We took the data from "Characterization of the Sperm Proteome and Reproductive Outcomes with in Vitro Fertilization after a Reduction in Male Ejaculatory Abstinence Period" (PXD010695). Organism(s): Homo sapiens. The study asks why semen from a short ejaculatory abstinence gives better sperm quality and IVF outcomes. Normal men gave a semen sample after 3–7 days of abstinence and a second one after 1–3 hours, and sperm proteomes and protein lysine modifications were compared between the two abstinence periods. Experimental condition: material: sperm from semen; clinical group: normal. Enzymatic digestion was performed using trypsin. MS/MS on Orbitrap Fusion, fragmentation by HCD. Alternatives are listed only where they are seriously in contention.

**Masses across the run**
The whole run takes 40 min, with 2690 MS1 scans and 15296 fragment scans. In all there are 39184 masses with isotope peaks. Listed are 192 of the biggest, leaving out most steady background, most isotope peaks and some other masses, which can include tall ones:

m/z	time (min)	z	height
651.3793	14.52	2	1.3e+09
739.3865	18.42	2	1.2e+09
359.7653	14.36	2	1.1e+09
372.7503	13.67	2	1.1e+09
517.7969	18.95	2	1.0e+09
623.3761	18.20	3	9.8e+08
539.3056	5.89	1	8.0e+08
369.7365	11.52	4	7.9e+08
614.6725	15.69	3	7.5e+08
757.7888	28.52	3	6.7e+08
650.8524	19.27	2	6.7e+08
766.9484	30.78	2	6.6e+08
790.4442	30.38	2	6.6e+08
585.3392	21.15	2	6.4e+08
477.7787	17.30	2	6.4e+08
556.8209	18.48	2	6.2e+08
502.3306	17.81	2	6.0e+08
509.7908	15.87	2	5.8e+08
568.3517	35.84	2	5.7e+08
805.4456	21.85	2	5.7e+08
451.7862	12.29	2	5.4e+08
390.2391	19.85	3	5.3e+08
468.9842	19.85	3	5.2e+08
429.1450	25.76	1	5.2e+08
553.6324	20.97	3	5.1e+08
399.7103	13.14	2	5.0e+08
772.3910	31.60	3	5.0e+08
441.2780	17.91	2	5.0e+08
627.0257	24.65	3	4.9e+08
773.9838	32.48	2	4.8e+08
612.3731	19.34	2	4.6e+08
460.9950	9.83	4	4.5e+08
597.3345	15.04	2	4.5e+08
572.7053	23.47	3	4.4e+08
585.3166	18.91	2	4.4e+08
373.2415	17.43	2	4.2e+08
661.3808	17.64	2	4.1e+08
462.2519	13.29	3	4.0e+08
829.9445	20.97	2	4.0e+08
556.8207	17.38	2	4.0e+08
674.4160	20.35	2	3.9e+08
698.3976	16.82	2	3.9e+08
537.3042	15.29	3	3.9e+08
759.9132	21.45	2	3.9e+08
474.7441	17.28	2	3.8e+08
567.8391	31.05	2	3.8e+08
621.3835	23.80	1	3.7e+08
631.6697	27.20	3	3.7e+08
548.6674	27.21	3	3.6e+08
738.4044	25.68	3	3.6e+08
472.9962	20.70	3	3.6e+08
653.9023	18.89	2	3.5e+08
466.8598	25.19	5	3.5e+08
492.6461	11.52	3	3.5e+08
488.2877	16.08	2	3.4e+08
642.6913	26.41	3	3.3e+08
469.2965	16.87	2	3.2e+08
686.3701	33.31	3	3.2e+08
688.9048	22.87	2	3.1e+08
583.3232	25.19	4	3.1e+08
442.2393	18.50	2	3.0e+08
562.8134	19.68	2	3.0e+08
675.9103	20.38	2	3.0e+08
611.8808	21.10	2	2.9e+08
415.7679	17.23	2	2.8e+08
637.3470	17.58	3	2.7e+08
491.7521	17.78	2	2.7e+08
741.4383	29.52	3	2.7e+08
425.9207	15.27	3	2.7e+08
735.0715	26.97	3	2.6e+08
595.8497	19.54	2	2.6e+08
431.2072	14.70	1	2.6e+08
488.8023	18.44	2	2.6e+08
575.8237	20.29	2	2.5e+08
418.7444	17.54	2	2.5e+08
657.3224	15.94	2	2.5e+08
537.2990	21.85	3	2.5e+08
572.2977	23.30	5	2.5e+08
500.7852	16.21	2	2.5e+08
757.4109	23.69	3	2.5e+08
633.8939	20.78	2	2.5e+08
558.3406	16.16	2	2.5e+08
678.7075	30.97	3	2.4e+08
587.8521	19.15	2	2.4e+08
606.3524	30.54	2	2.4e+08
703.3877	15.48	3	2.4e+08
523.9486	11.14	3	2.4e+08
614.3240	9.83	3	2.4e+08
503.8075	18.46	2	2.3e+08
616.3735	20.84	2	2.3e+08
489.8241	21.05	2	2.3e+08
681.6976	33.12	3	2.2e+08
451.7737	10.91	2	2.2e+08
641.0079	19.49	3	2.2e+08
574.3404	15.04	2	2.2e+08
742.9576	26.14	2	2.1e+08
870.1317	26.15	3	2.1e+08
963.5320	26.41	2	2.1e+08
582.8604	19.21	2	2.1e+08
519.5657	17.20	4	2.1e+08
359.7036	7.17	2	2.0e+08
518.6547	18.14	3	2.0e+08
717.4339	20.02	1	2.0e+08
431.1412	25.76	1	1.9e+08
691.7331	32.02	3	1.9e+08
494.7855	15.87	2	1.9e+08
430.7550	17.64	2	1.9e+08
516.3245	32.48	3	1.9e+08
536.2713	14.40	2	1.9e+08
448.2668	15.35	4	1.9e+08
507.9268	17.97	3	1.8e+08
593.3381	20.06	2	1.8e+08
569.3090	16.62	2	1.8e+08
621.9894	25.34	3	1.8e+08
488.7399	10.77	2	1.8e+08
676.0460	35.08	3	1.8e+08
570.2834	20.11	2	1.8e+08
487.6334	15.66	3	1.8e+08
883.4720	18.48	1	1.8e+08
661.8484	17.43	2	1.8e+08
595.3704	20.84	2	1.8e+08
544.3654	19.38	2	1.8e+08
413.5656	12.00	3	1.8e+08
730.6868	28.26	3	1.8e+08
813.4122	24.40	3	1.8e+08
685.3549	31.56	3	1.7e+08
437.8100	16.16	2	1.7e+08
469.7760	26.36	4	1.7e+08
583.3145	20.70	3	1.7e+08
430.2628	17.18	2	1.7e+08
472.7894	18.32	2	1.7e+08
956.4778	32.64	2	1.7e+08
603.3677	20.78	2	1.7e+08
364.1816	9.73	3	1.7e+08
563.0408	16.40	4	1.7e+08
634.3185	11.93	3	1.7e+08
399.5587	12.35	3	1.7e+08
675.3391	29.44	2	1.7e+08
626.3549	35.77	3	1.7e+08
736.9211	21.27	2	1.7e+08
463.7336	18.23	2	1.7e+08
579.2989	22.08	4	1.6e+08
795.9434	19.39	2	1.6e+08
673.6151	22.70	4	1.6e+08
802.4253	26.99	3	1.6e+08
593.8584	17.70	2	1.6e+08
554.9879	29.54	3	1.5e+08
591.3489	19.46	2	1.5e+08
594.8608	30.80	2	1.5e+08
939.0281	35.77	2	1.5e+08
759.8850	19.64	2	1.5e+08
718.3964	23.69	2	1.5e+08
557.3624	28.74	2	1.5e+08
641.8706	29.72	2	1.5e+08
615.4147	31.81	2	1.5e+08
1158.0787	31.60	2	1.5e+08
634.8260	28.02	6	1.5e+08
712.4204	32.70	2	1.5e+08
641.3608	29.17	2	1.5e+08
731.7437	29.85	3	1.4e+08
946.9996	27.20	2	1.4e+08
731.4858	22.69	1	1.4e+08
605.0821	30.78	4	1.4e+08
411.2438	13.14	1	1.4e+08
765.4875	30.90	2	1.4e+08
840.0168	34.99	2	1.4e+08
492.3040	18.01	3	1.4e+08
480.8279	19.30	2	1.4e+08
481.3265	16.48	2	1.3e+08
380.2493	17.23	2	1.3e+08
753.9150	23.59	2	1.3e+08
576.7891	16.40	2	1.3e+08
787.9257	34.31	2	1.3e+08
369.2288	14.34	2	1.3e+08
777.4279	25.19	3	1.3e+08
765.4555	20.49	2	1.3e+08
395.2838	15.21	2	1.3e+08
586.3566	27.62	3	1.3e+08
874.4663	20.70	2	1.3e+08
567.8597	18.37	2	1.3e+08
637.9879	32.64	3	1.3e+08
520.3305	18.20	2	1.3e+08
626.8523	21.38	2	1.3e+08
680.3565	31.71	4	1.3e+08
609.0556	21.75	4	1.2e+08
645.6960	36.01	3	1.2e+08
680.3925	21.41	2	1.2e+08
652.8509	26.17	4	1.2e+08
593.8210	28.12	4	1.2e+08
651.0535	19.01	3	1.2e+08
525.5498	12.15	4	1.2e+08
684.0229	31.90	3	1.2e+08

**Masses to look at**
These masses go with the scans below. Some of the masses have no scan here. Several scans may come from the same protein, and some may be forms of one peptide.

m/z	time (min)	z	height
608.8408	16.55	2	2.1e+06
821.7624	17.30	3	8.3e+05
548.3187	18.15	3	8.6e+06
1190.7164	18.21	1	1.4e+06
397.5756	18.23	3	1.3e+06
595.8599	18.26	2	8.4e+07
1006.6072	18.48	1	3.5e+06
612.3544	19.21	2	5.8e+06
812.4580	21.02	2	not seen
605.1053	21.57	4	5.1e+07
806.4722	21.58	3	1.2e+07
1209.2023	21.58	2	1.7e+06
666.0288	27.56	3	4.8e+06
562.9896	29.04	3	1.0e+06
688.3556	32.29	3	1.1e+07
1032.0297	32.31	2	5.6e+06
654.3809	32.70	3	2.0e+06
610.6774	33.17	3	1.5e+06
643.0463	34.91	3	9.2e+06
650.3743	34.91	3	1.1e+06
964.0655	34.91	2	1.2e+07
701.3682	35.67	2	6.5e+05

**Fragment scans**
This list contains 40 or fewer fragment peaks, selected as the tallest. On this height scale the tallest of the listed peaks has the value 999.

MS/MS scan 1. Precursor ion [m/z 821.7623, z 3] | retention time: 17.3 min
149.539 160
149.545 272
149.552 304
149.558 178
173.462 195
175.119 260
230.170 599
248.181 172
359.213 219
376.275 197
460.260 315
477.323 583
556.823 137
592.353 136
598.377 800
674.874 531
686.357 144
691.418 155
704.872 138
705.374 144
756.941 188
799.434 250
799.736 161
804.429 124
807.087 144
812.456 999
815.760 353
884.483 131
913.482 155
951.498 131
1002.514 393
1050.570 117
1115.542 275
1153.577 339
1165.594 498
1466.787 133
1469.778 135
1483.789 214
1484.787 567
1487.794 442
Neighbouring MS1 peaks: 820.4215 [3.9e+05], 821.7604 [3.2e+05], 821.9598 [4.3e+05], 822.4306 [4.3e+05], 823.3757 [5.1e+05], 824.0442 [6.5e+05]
Ions assigned:
y1: 175.119
y11++: 674.874
y17++: 1002.514
b1: 359.213
b2: 460.260
b4: 686.357
b6: 913.482
b8: 1115.542
parent-H2O+++: 815.760
intact tag: 230.170
Proposed peptides:
  (tmt)-ETPENLSN(deam)GTSSNVEAAK(tmt)R: 0.75
From: PH and SEC7 domain-containing protein 3 (PSD3, Q9NYI0), if the peptide is right

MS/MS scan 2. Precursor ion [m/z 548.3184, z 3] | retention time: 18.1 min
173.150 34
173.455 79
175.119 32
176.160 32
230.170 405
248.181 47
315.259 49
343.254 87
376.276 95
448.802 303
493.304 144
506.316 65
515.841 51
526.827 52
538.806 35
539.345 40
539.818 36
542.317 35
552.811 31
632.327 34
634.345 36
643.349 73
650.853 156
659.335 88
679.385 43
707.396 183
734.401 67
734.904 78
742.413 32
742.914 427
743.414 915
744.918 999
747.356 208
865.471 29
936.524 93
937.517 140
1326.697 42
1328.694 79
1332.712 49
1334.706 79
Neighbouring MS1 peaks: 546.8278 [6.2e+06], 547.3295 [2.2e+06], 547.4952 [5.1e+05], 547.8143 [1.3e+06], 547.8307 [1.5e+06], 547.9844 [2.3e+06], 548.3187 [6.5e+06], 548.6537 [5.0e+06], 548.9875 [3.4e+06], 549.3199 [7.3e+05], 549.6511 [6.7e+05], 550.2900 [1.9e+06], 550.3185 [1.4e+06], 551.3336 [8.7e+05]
Ions assigned:
y1: 376.276
y2: 539.345
y3++: 448.802
y4++: 506.316
y6++: 650.853
b1: 343.254
b3: 632.327
b4: 747.356
b5++: 552.811
b6++: 634.345
a1: 315.259
parent-H2O+++: 542.317
intact tag: 230.170
Proposed peptides:
  (tmt)-LC(cam)EDK(tmt)YK(tmt): 0.99
From: Cyclin-Y (CCNY, Q8ND76)

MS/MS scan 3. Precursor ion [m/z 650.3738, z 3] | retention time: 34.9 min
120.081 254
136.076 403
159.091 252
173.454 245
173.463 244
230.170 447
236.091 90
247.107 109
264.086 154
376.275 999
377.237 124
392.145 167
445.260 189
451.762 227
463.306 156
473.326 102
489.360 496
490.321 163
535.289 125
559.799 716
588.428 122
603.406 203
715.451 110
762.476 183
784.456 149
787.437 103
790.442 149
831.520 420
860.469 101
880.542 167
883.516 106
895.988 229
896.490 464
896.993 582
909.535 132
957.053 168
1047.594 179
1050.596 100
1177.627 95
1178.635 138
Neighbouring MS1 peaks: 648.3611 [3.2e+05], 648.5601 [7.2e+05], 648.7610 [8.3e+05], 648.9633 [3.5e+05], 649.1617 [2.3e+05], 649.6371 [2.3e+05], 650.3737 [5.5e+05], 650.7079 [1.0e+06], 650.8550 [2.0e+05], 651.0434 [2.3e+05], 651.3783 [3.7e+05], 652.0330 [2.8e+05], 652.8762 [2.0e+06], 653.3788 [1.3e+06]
Ions assigned:
y1: 376.275
y2: 489.360
y3: 588.428
y5++: 451.762
y7++: 559.799
b1: 377.237
b2: 490.321
b3: 603.406
b5: 831.520
b7: 1047.594
imm F: 120.081
imm Y: 136.076
intact tag: 230.170
Proposed peptides:
  (tmt)-FIILDTDEYVLK(tmt) + a sodium ion in place of a proton (+21.982 Da) (site open): 0.90
From: EF-hand domain-containing protein 1 (EFHC1, Q5JVL4)

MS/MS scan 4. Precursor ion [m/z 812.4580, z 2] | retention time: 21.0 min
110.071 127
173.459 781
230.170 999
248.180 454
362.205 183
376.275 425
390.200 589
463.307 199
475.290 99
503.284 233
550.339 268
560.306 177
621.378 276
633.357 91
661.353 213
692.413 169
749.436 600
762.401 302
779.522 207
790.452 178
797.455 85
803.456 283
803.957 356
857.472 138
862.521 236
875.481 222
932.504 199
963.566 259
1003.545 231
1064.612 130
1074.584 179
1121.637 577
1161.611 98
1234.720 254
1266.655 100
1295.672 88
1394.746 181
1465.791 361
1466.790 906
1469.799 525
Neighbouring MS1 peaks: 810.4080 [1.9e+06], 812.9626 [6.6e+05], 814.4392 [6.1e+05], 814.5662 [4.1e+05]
Ions assigned:
y1: 376.275
y2: 463.307
y3: 550.339
y4: 621.378
y5: 692.413
y6: 749.436
y7: 862.521
y8: 963.566
y9: 1064.612
y10: 1121.637
y11: 1234.720
b1: 390.200
b2: 503.284
b3: 560.306
b4: 661.353
b5: 762.401
b6: 875.481
b7: 932.504
b8: 1003.545
b9: 1074.584
b10: 1161.611
b6-H2O: 857.472
a1: 362.205
a2: 475.290
a4: 633.357
parent-H2O++: 803.456
intact tag: 230.170
parent-H2O++ isotope: 803.957
Proposed peptides:
  (tmt)-C(cam)IGTTLGAASSK(tmt): 0.99
From: Maestro heat-like repeat-containing protein family member 1 (MROH1, Q8NDA8)

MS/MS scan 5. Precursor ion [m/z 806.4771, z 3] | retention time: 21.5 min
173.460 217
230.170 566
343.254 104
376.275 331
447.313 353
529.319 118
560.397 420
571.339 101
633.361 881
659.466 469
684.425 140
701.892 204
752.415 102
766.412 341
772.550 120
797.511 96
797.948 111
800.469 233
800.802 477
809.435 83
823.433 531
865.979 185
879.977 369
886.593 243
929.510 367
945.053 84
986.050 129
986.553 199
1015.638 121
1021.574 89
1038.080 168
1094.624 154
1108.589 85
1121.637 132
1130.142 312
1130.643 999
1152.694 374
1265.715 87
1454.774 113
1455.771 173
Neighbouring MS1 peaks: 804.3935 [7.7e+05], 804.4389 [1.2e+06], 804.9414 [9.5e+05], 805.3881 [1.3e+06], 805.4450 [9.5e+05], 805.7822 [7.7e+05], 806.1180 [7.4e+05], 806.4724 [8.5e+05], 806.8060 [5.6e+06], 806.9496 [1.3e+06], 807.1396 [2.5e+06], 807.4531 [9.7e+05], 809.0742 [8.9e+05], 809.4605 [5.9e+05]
Ions assigned:
y1: 376.275
y2: 447.313
y3: 560.397
y4: 659.466
y5: 772.550
y6: 886.593
y7: 1015.638
y8: 1152.694
y12++: 945.053
y14++: 1038.080
b1: 343.254
b3: 529.319
b7: 1265.715
b7++: 633.361
b8++: 701.892
b9++: 766.412
b10++: 823.433
b11++: 879.977
b12++: 929.510
b13++: 986.050
b14++: 1021.574
parent-H2O+++: 800.469
parent-NH3+++: 800.802
intact tag: 230.170
b13++ isotope: 986.553
Proposed peptides:
  (tmt)-LGETYK(tmt)DHENIVIAK(tmt): 0.90
From: Protein disulfide-isomerase (P4HB, P07237)

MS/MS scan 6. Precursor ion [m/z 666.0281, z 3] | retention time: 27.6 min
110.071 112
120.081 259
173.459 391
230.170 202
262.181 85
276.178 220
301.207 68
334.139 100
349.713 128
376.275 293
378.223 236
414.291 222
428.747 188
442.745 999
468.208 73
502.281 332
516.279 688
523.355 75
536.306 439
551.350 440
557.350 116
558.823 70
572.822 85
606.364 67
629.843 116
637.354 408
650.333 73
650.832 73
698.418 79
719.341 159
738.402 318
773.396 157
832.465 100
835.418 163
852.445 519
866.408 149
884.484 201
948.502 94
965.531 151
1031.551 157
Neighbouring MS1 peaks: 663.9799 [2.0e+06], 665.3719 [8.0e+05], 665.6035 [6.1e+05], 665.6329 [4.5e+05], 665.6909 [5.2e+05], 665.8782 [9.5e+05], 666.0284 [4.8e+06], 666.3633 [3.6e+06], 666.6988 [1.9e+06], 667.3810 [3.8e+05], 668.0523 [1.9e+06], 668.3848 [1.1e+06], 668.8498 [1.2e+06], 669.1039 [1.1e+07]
Ions assigned:
y1: 376.275
y2: 536.306
y3: 637.354
y4: 738.402
y5: 852.445
y6: 965.531
b1: 301.207
b2: 414.291
b3: 551.350
b3++: 276.178
b4: 698.418
b4++: 349.713
b5++: 378.223
b6: 884.484
b6++: 442.745
b7: 1031.551
b7++: 516.279
b8++: 572.822
b9++: 629.843
y5-NH3: 835.418
y6-NH3: 948.502
a3: 523.355
internal FGE: 334.139
imm H: 110.071
imm F: 120.081
intact tag: 230.170
Proposed peptides:
  (tmt)-ALHFGEFLNTTC(cam)K(tmt): 0.99
From: Maestro heat-like repeat-containing protein family member 1 (MROH1, Q8NDA8)

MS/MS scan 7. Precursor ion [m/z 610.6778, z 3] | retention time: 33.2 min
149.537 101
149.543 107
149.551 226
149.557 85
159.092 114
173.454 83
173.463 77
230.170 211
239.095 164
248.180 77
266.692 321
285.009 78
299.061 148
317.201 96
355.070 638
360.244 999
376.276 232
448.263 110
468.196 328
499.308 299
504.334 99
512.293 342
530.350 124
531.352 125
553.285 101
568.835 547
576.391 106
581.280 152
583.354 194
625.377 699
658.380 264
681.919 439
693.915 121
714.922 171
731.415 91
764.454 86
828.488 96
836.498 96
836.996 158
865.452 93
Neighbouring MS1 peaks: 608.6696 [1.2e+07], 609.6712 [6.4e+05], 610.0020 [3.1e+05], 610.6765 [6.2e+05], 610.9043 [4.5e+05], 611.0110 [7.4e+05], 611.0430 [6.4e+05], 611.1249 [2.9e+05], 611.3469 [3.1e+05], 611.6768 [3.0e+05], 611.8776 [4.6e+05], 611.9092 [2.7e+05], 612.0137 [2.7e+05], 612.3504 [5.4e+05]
Ions assigned:
y2++: 266.692
y5++: 448.263
y6++: 512.293
y7++: 568.835
y8++: 625.377
y9++: 681.919
b1: 317.201
b2: 468.196
b3: 581.280
a3: 553.285
intact tag: 230.170
Proposed peptides:
  (tmt)-SC(triox)LLLQFTDK(tmt)R: 0.90
From: Ras-related protein Rab-2A (RAB2A, P61019) (or a close relative)

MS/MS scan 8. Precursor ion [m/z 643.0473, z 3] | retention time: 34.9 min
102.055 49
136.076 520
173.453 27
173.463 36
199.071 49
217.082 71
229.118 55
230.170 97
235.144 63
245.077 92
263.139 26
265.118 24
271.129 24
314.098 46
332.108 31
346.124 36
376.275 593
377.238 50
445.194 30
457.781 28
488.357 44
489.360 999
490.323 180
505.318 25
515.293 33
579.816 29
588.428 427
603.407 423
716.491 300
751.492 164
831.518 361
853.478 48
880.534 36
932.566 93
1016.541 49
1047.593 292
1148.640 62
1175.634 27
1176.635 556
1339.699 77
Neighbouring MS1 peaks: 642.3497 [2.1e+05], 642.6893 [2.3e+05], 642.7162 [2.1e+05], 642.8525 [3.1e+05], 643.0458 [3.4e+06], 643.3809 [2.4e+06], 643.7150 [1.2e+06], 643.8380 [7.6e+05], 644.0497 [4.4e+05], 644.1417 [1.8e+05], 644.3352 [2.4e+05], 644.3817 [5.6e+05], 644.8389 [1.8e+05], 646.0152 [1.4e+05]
Against scan 3, this peptide measures about 21.98 Da lighter. Recurring here: that scan's b1, b2, b3, b5, b7, y1, y2 and y3.
Ions assigned:
y1: 376.275
y2: 489.360
y3: 588.428
y4: 751.492
y5: 880.534
b1: 377.238
b2: 490.323
b3: 603.407
b4: 716.491
b5: 831.518
b6: 932.566
b7: 1047.593
b8: 1176.635
b9: 1339.699
a8: 1148.640
internal DT-H2O: 199.071
internal DT: 217.082
internal LD: 229.118
internal YV-CO: 235.144
internal DE: 245.077
internal YV: 263.139
internal DTD-H2O: 314.098
internal DTD: 332.108
internal TDE: 346.124
internal LDTD: 445.194
imm E: 102.055
imm Y: 136.076
intact tag: 230.170
Proposed peptides:
  (tmt)-FIILDTDEYVLK(tmt): 0.99
From: EF-hand domain-containing protein 1 (EFHC1, Q5JVL4)

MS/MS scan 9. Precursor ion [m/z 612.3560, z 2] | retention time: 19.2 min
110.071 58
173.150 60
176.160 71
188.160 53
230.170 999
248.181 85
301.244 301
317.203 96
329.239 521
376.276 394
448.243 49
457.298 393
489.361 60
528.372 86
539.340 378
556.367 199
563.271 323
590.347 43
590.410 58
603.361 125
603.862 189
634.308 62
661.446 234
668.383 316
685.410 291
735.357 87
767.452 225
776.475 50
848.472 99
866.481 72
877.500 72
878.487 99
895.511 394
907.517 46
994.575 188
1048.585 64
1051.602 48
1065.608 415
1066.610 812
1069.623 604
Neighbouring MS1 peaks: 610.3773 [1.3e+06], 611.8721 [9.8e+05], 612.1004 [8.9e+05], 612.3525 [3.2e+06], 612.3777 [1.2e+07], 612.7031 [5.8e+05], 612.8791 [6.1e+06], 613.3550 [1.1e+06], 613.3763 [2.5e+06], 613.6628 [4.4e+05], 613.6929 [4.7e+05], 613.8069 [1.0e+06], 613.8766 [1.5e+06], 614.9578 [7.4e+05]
Ions assigned:
y1: 376.276
y2: 489.361
y3: 590.410
y4: 661.446
y5: 776.475
y6: 907.517
b1: 317.203
b2: 448.243
b3: 563.271
b4: 634.308
b5: 735.357
intact tag: 230.170
Proposed peptides:
  (tmt)-SMDATLK(tmt): 0.99
From: Charged multivesicular body protein 1b (CHMP1B, Q7LBR1)

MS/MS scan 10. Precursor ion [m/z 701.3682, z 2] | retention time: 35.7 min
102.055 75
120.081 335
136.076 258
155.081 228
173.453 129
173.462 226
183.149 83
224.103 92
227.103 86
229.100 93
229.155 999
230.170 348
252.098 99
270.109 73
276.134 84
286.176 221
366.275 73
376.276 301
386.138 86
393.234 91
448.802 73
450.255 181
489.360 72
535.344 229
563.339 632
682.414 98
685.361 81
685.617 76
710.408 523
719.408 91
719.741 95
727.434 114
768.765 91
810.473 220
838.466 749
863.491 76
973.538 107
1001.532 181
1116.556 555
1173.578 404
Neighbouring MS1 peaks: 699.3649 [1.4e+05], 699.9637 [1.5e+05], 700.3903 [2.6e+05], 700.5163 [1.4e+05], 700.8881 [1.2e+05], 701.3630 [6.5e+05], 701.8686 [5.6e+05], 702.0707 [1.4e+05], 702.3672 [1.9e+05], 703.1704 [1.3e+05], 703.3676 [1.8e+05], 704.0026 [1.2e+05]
Ions assigned:
y2: 229.155
y3: 286.176
b1: 393.234
b2: 450.255
b3: 563.339
b4: 710.408
b5: 838.466
b6: 1001.532
b7: 1116.556
b8: 1173.578
a3: 535.344
a4: 682.414
a5: 810.473
a6: 973.538
internal GP: 155.081
internal DGP: 270.109
internal FQ: 276.134
imm F: 120.081
imm Y: 136.076
intact tag: 230.170
Proposed peptides:
  (tmt)-YGIFQYDGPL: 0.99
From: Damage-control phosphatase ARMT1 (ARMT1, Q9H993)

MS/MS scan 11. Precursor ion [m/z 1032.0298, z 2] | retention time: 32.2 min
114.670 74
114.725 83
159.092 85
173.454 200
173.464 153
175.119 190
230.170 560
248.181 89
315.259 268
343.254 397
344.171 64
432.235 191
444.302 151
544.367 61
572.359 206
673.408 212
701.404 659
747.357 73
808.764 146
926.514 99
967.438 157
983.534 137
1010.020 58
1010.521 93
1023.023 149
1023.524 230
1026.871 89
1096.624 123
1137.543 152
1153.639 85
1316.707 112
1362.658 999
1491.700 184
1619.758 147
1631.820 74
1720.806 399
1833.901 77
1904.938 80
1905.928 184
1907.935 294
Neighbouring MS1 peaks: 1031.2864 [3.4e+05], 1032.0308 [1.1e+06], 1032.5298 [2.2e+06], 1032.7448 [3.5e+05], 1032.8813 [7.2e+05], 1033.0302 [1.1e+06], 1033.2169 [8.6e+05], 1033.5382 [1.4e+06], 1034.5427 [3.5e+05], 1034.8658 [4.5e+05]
Ions assigned:
y1: 175.119
y3: 432.235
y5: 747.357
y7: 967.438
y9: 1137.543
y11: 1362.658
y12: 1491.700
y13: 1619.758
y14: 1720.806
b1: 343.254
b2: 444.302
b3: 572.359
b4: 701.404
b6: 926.514
b7: 983.534
b8: 1096.624
b9: 1153.639
b10: 1316.707
b12: 1631.820
y2-NH3: 344.171
a1: 315.259
a3: 544.367
a4: 673.408
parent-H2O++: 1023.023
parent-NH3++: 1023.524
imm W: 159.092
intact tag: 230.170
Proposed peptides:
  (tmt)-ITQEPQGLGYWEAWR: 0.99
From: Sperm acrosome membrane-associated protein 3 (SPACA3, Q8IXA5)

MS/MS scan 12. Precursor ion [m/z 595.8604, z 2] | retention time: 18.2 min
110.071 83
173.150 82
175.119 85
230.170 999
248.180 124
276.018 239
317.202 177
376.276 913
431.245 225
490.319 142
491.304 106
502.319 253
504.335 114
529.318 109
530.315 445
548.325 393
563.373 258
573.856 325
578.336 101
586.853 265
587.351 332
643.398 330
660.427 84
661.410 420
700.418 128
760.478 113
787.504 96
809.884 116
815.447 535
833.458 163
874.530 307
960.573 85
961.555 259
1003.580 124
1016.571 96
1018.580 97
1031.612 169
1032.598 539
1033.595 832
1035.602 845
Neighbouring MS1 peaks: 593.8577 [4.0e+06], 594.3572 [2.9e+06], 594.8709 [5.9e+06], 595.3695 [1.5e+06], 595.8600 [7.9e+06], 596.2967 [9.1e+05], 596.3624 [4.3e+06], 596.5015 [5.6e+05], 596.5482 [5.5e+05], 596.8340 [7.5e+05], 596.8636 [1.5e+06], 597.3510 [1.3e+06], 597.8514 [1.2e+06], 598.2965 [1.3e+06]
Ions assigned:
y1: 376.276
y2: 491.304
y3: 548.325
y4: 661.410
y5: 760.478
b1: 317.202
b2: 431.245
b3: 530.315
b4: 643.398
b5: 700.418
b6: 815.447
a3: 502.319
parent-H2O++: 586.853
parent-NH3++: 587.351
intact tag: 230.170
Proposed peptides:
  (tmt)-SNVLGDK(tmt): 0.99
From: Myeloid leukemia factor 1 (MLF1, P58340)

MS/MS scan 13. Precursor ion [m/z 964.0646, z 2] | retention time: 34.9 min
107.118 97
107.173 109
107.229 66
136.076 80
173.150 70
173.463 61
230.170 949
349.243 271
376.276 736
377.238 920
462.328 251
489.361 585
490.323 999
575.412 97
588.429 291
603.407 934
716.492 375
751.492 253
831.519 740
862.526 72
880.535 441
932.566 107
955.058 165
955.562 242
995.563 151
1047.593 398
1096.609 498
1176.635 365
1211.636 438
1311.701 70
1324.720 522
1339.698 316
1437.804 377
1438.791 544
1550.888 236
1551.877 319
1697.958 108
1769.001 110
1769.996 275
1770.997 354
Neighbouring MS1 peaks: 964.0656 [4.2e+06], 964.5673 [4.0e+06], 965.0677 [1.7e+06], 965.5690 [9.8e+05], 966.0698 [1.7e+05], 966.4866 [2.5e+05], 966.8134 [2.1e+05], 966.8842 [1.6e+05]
The same neutral mass as scan 8, at another charge and at about the same time. The peaks in common include that scan's b7, b8, b9, y1, y2, y3, y4 and y5.
Ions assigned:
y1: 376.276
y2: 489.361
y3: 588.429
y4: 751.492
y5: 880.535
y6: 995.563
y7: 1096.609
y8: 1211.636
y9: 1324.720
y10: 1437.804
y11: 1550.888
b1: 377.238
b2: 490.323
b3: 603.407
b4: 716.492
b5: 831.519
b6: 932.566
b7: 1047.593
b8: 1176.635
b9: 1339.698
y5-H2O: 862.526
a1: 349.243
a2: 462.328
a3: 575.412
a9: 1311.701
parent-H2O++: 955.058
imm Y: 136.076
intact tag: 230.170
parent-H2O++ isotope: 955.562
Proposed peptides:
  (tmt)-FIILDTDEYVLK(tmt): 0.99
From: EF-hand domain-containing protein 1 (EFHC1, Q5JVL4)

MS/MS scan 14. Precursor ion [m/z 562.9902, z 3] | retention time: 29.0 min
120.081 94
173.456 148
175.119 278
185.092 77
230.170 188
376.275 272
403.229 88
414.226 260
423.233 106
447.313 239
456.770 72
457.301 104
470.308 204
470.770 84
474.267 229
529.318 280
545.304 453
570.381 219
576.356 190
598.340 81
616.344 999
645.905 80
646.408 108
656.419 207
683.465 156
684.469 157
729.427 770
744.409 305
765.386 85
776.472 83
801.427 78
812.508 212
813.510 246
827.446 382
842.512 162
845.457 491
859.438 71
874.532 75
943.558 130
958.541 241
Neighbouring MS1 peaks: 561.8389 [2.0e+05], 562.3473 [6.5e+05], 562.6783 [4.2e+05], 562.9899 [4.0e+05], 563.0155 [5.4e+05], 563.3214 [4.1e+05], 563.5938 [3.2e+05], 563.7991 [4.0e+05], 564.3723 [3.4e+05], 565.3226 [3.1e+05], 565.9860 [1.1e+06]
Ions assigned:
y1: 175.119
y3: 403.229
y4: 474.267
y5: 545.304
y7: 729.427
y8: 842.512
y9: 943.558
b3: 529.318
b5: 744.409
b6: 845.457
b7: 958.541
b4-H2O: 598.340
b6-H2O: 827.446
intact tag: 230.170
Proposed peptides:
  (tmt)-LGESQTLLAAAVER: 0.99
From: TATA element modulatory factor (TMF1, P82094)
Probably co-isolated: (tmt)-NLLLEPSLEAK(tmt), charge 3, m/z 562.35; its peaks: y1 376.275, y2 447.313, b2 457.301, b3 570.381, y3 576.356, b4 683.465, y5 776.472, b5 812.508

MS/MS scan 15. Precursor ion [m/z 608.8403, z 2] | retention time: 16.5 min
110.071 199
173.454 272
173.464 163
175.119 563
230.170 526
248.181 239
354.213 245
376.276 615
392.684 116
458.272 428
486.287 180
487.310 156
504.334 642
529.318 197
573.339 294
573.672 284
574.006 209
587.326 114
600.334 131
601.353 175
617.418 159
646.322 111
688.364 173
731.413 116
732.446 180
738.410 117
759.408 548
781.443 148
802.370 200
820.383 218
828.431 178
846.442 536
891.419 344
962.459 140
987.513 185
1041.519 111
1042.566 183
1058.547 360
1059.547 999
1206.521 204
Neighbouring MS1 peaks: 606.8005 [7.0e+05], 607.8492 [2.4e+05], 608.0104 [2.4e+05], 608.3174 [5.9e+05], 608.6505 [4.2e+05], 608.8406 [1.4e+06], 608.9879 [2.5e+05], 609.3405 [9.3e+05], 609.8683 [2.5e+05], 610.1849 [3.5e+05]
Ions assigned:
y1: 175.119
y4: 458.272
y6: 688.364
b3: 529.318
b5: 759.408
b6: 846.442
b8: 1042.566
y3-NH3: 354.213
b6-H2O: 828.431
a5: 731.413
parent-NH3++: 600.334
intact tag: 230.170
Proposed peptides:
  (tmt)-GLETESPVR: 0.98
From: Peptidyl-prolyl cis-trans isomerase FKBP11 (FKBP11, Q9NYL4)

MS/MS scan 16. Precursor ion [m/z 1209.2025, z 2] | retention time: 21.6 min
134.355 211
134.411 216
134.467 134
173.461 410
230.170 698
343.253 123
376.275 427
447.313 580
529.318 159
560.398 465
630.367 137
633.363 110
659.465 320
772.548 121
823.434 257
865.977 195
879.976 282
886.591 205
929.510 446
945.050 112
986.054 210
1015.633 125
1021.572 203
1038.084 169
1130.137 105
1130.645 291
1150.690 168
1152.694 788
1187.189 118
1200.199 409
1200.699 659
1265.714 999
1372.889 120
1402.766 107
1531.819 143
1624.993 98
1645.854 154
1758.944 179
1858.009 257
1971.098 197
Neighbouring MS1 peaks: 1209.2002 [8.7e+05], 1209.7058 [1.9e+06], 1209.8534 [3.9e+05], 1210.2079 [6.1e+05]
The same neutral mass as scan 5, in a different charge state and at about the same time. Recurring here: scan 5's y3, y4, y5, y6, y7, y8, y12++ and y14++.
Ions assigned:
y1: 376.275
y2: 447.313
y3: 560.398
y4: 659.465
y5: 772.548
y6: 886.591
y7: 1015.633
y8: 1152.694
y10: 1624.993
y12++: 945.050
y14++: 1038.084
b1: 343.253
b3: 529.318
b4: 630.367
b6: 1150.690
b7: 1265.714
b7++: 633.363
b8: 1402.766
b9: 1531.819
b10: 1645.854
b10++: 823.434
b11: 1758.944
b11++: 879.976
b12: 1858.009
b12++: 929.510
b13: 1971.098
b13++: 986.054
b14++: 1021.572
parent-H2O++: 1200.199
parent-NH3++: 1200.699
intact tag: 230.170
Proposed peptides:
  (tmt)-LGETYK(tmt)DHENIVIAK(tmt): 0.99
From: Protein disulfide-isomerase (P4HB, P07237)

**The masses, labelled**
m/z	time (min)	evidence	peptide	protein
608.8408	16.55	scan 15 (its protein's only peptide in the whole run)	(tmt)-GLETESPVR	FKBP11 (rests on one peptide)
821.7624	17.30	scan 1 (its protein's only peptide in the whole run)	(tmt)-ETPENLSN(deam)GTSSNVEAAK(tmt)R (uncertain)	PSD3, if the peptide is right (rests on one peptide)
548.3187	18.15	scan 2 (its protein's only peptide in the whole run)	(tmt)-LC(cam)EDK(tmt)YK(tmt)	CCNY (rests on one peptide)
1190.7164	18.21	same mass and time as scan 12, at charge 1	(tmt)-SNVLGDK(tmt)	MLF1
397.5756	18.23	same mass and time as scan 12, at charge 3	(tmt)-SNVLGDK(tmt)	MLF1
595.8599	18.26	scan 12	(tmt)-SNVLGDK(tmt)	MLF1
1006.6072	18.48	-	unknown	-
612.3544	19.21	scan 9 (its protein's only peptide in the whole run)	(tmt)-SMDATLK(tmt)	CHMP1B (rests on one peptide)
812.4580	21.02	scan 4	(tmt)-C(cam)IGTTLGAASSK(tmt)	MROH1
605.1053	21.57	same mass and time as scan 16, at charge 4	(tmt)-LGETYK(tmt)DHENIVIAK(tmt)	P4HB
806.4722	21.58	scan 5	(tmt)-LGETYK(tmt)DHENIVIAK(tmt)	P4HB
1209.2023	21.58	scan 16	(tmt)-LGETYK(tmt)DHENIVIAK(tmt)	P4HB
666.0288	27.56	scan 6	(tmt)-ALHFGEFLNTTC(cam)K(tmt)	MROH1
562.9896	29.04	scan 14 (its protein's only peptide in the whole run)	(tmt)-LGESQTLLAAAVER	TMF1 (rests on one peptide)
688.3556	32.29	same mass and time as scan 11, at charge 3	(tmt)-ITQEPQGLGYWEAWR	SPACA3
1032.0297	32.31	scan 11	(tmt)-ITQEPQGLGYWEAWR	SPACA3
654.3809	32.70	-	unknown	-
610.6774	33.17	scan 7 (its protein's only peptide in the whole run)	(tmt)-SC(triox)LLLQFTDK(tmt)R	RAB2A (or a close relative) (rests on one peptide)
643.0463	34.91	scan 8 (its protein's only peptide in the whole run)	(tmt)-FIILDTDEYVLK(tmt)	EFHC1 (rests on one peptide)
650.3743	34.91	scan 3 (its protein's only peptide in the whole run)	(tmt)-FIILDTDEYVLK(tmt), carrying a sodium ion in place of a proton (+21.982 Da) at an undetermined site	EFHC1 (rests on one peptide)
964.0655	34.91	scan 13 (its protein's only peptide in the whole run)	(tmt)-FIILDTDEYVLK(tmt)	EFHC1 (rests on one peptide)
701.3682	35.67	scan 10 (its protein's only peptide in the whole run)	(tmt)-YGIFQYDGPL	ARMT1 (rests on one peptide)

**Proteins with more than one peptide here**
- Scans 4 and 6: 2 peptides of Maestro heat-like repeat-containing protein family member 1 (MROH1, Q8NDA8). These scans cover residues 651-662 and 1543-1555 of its 1641 residues.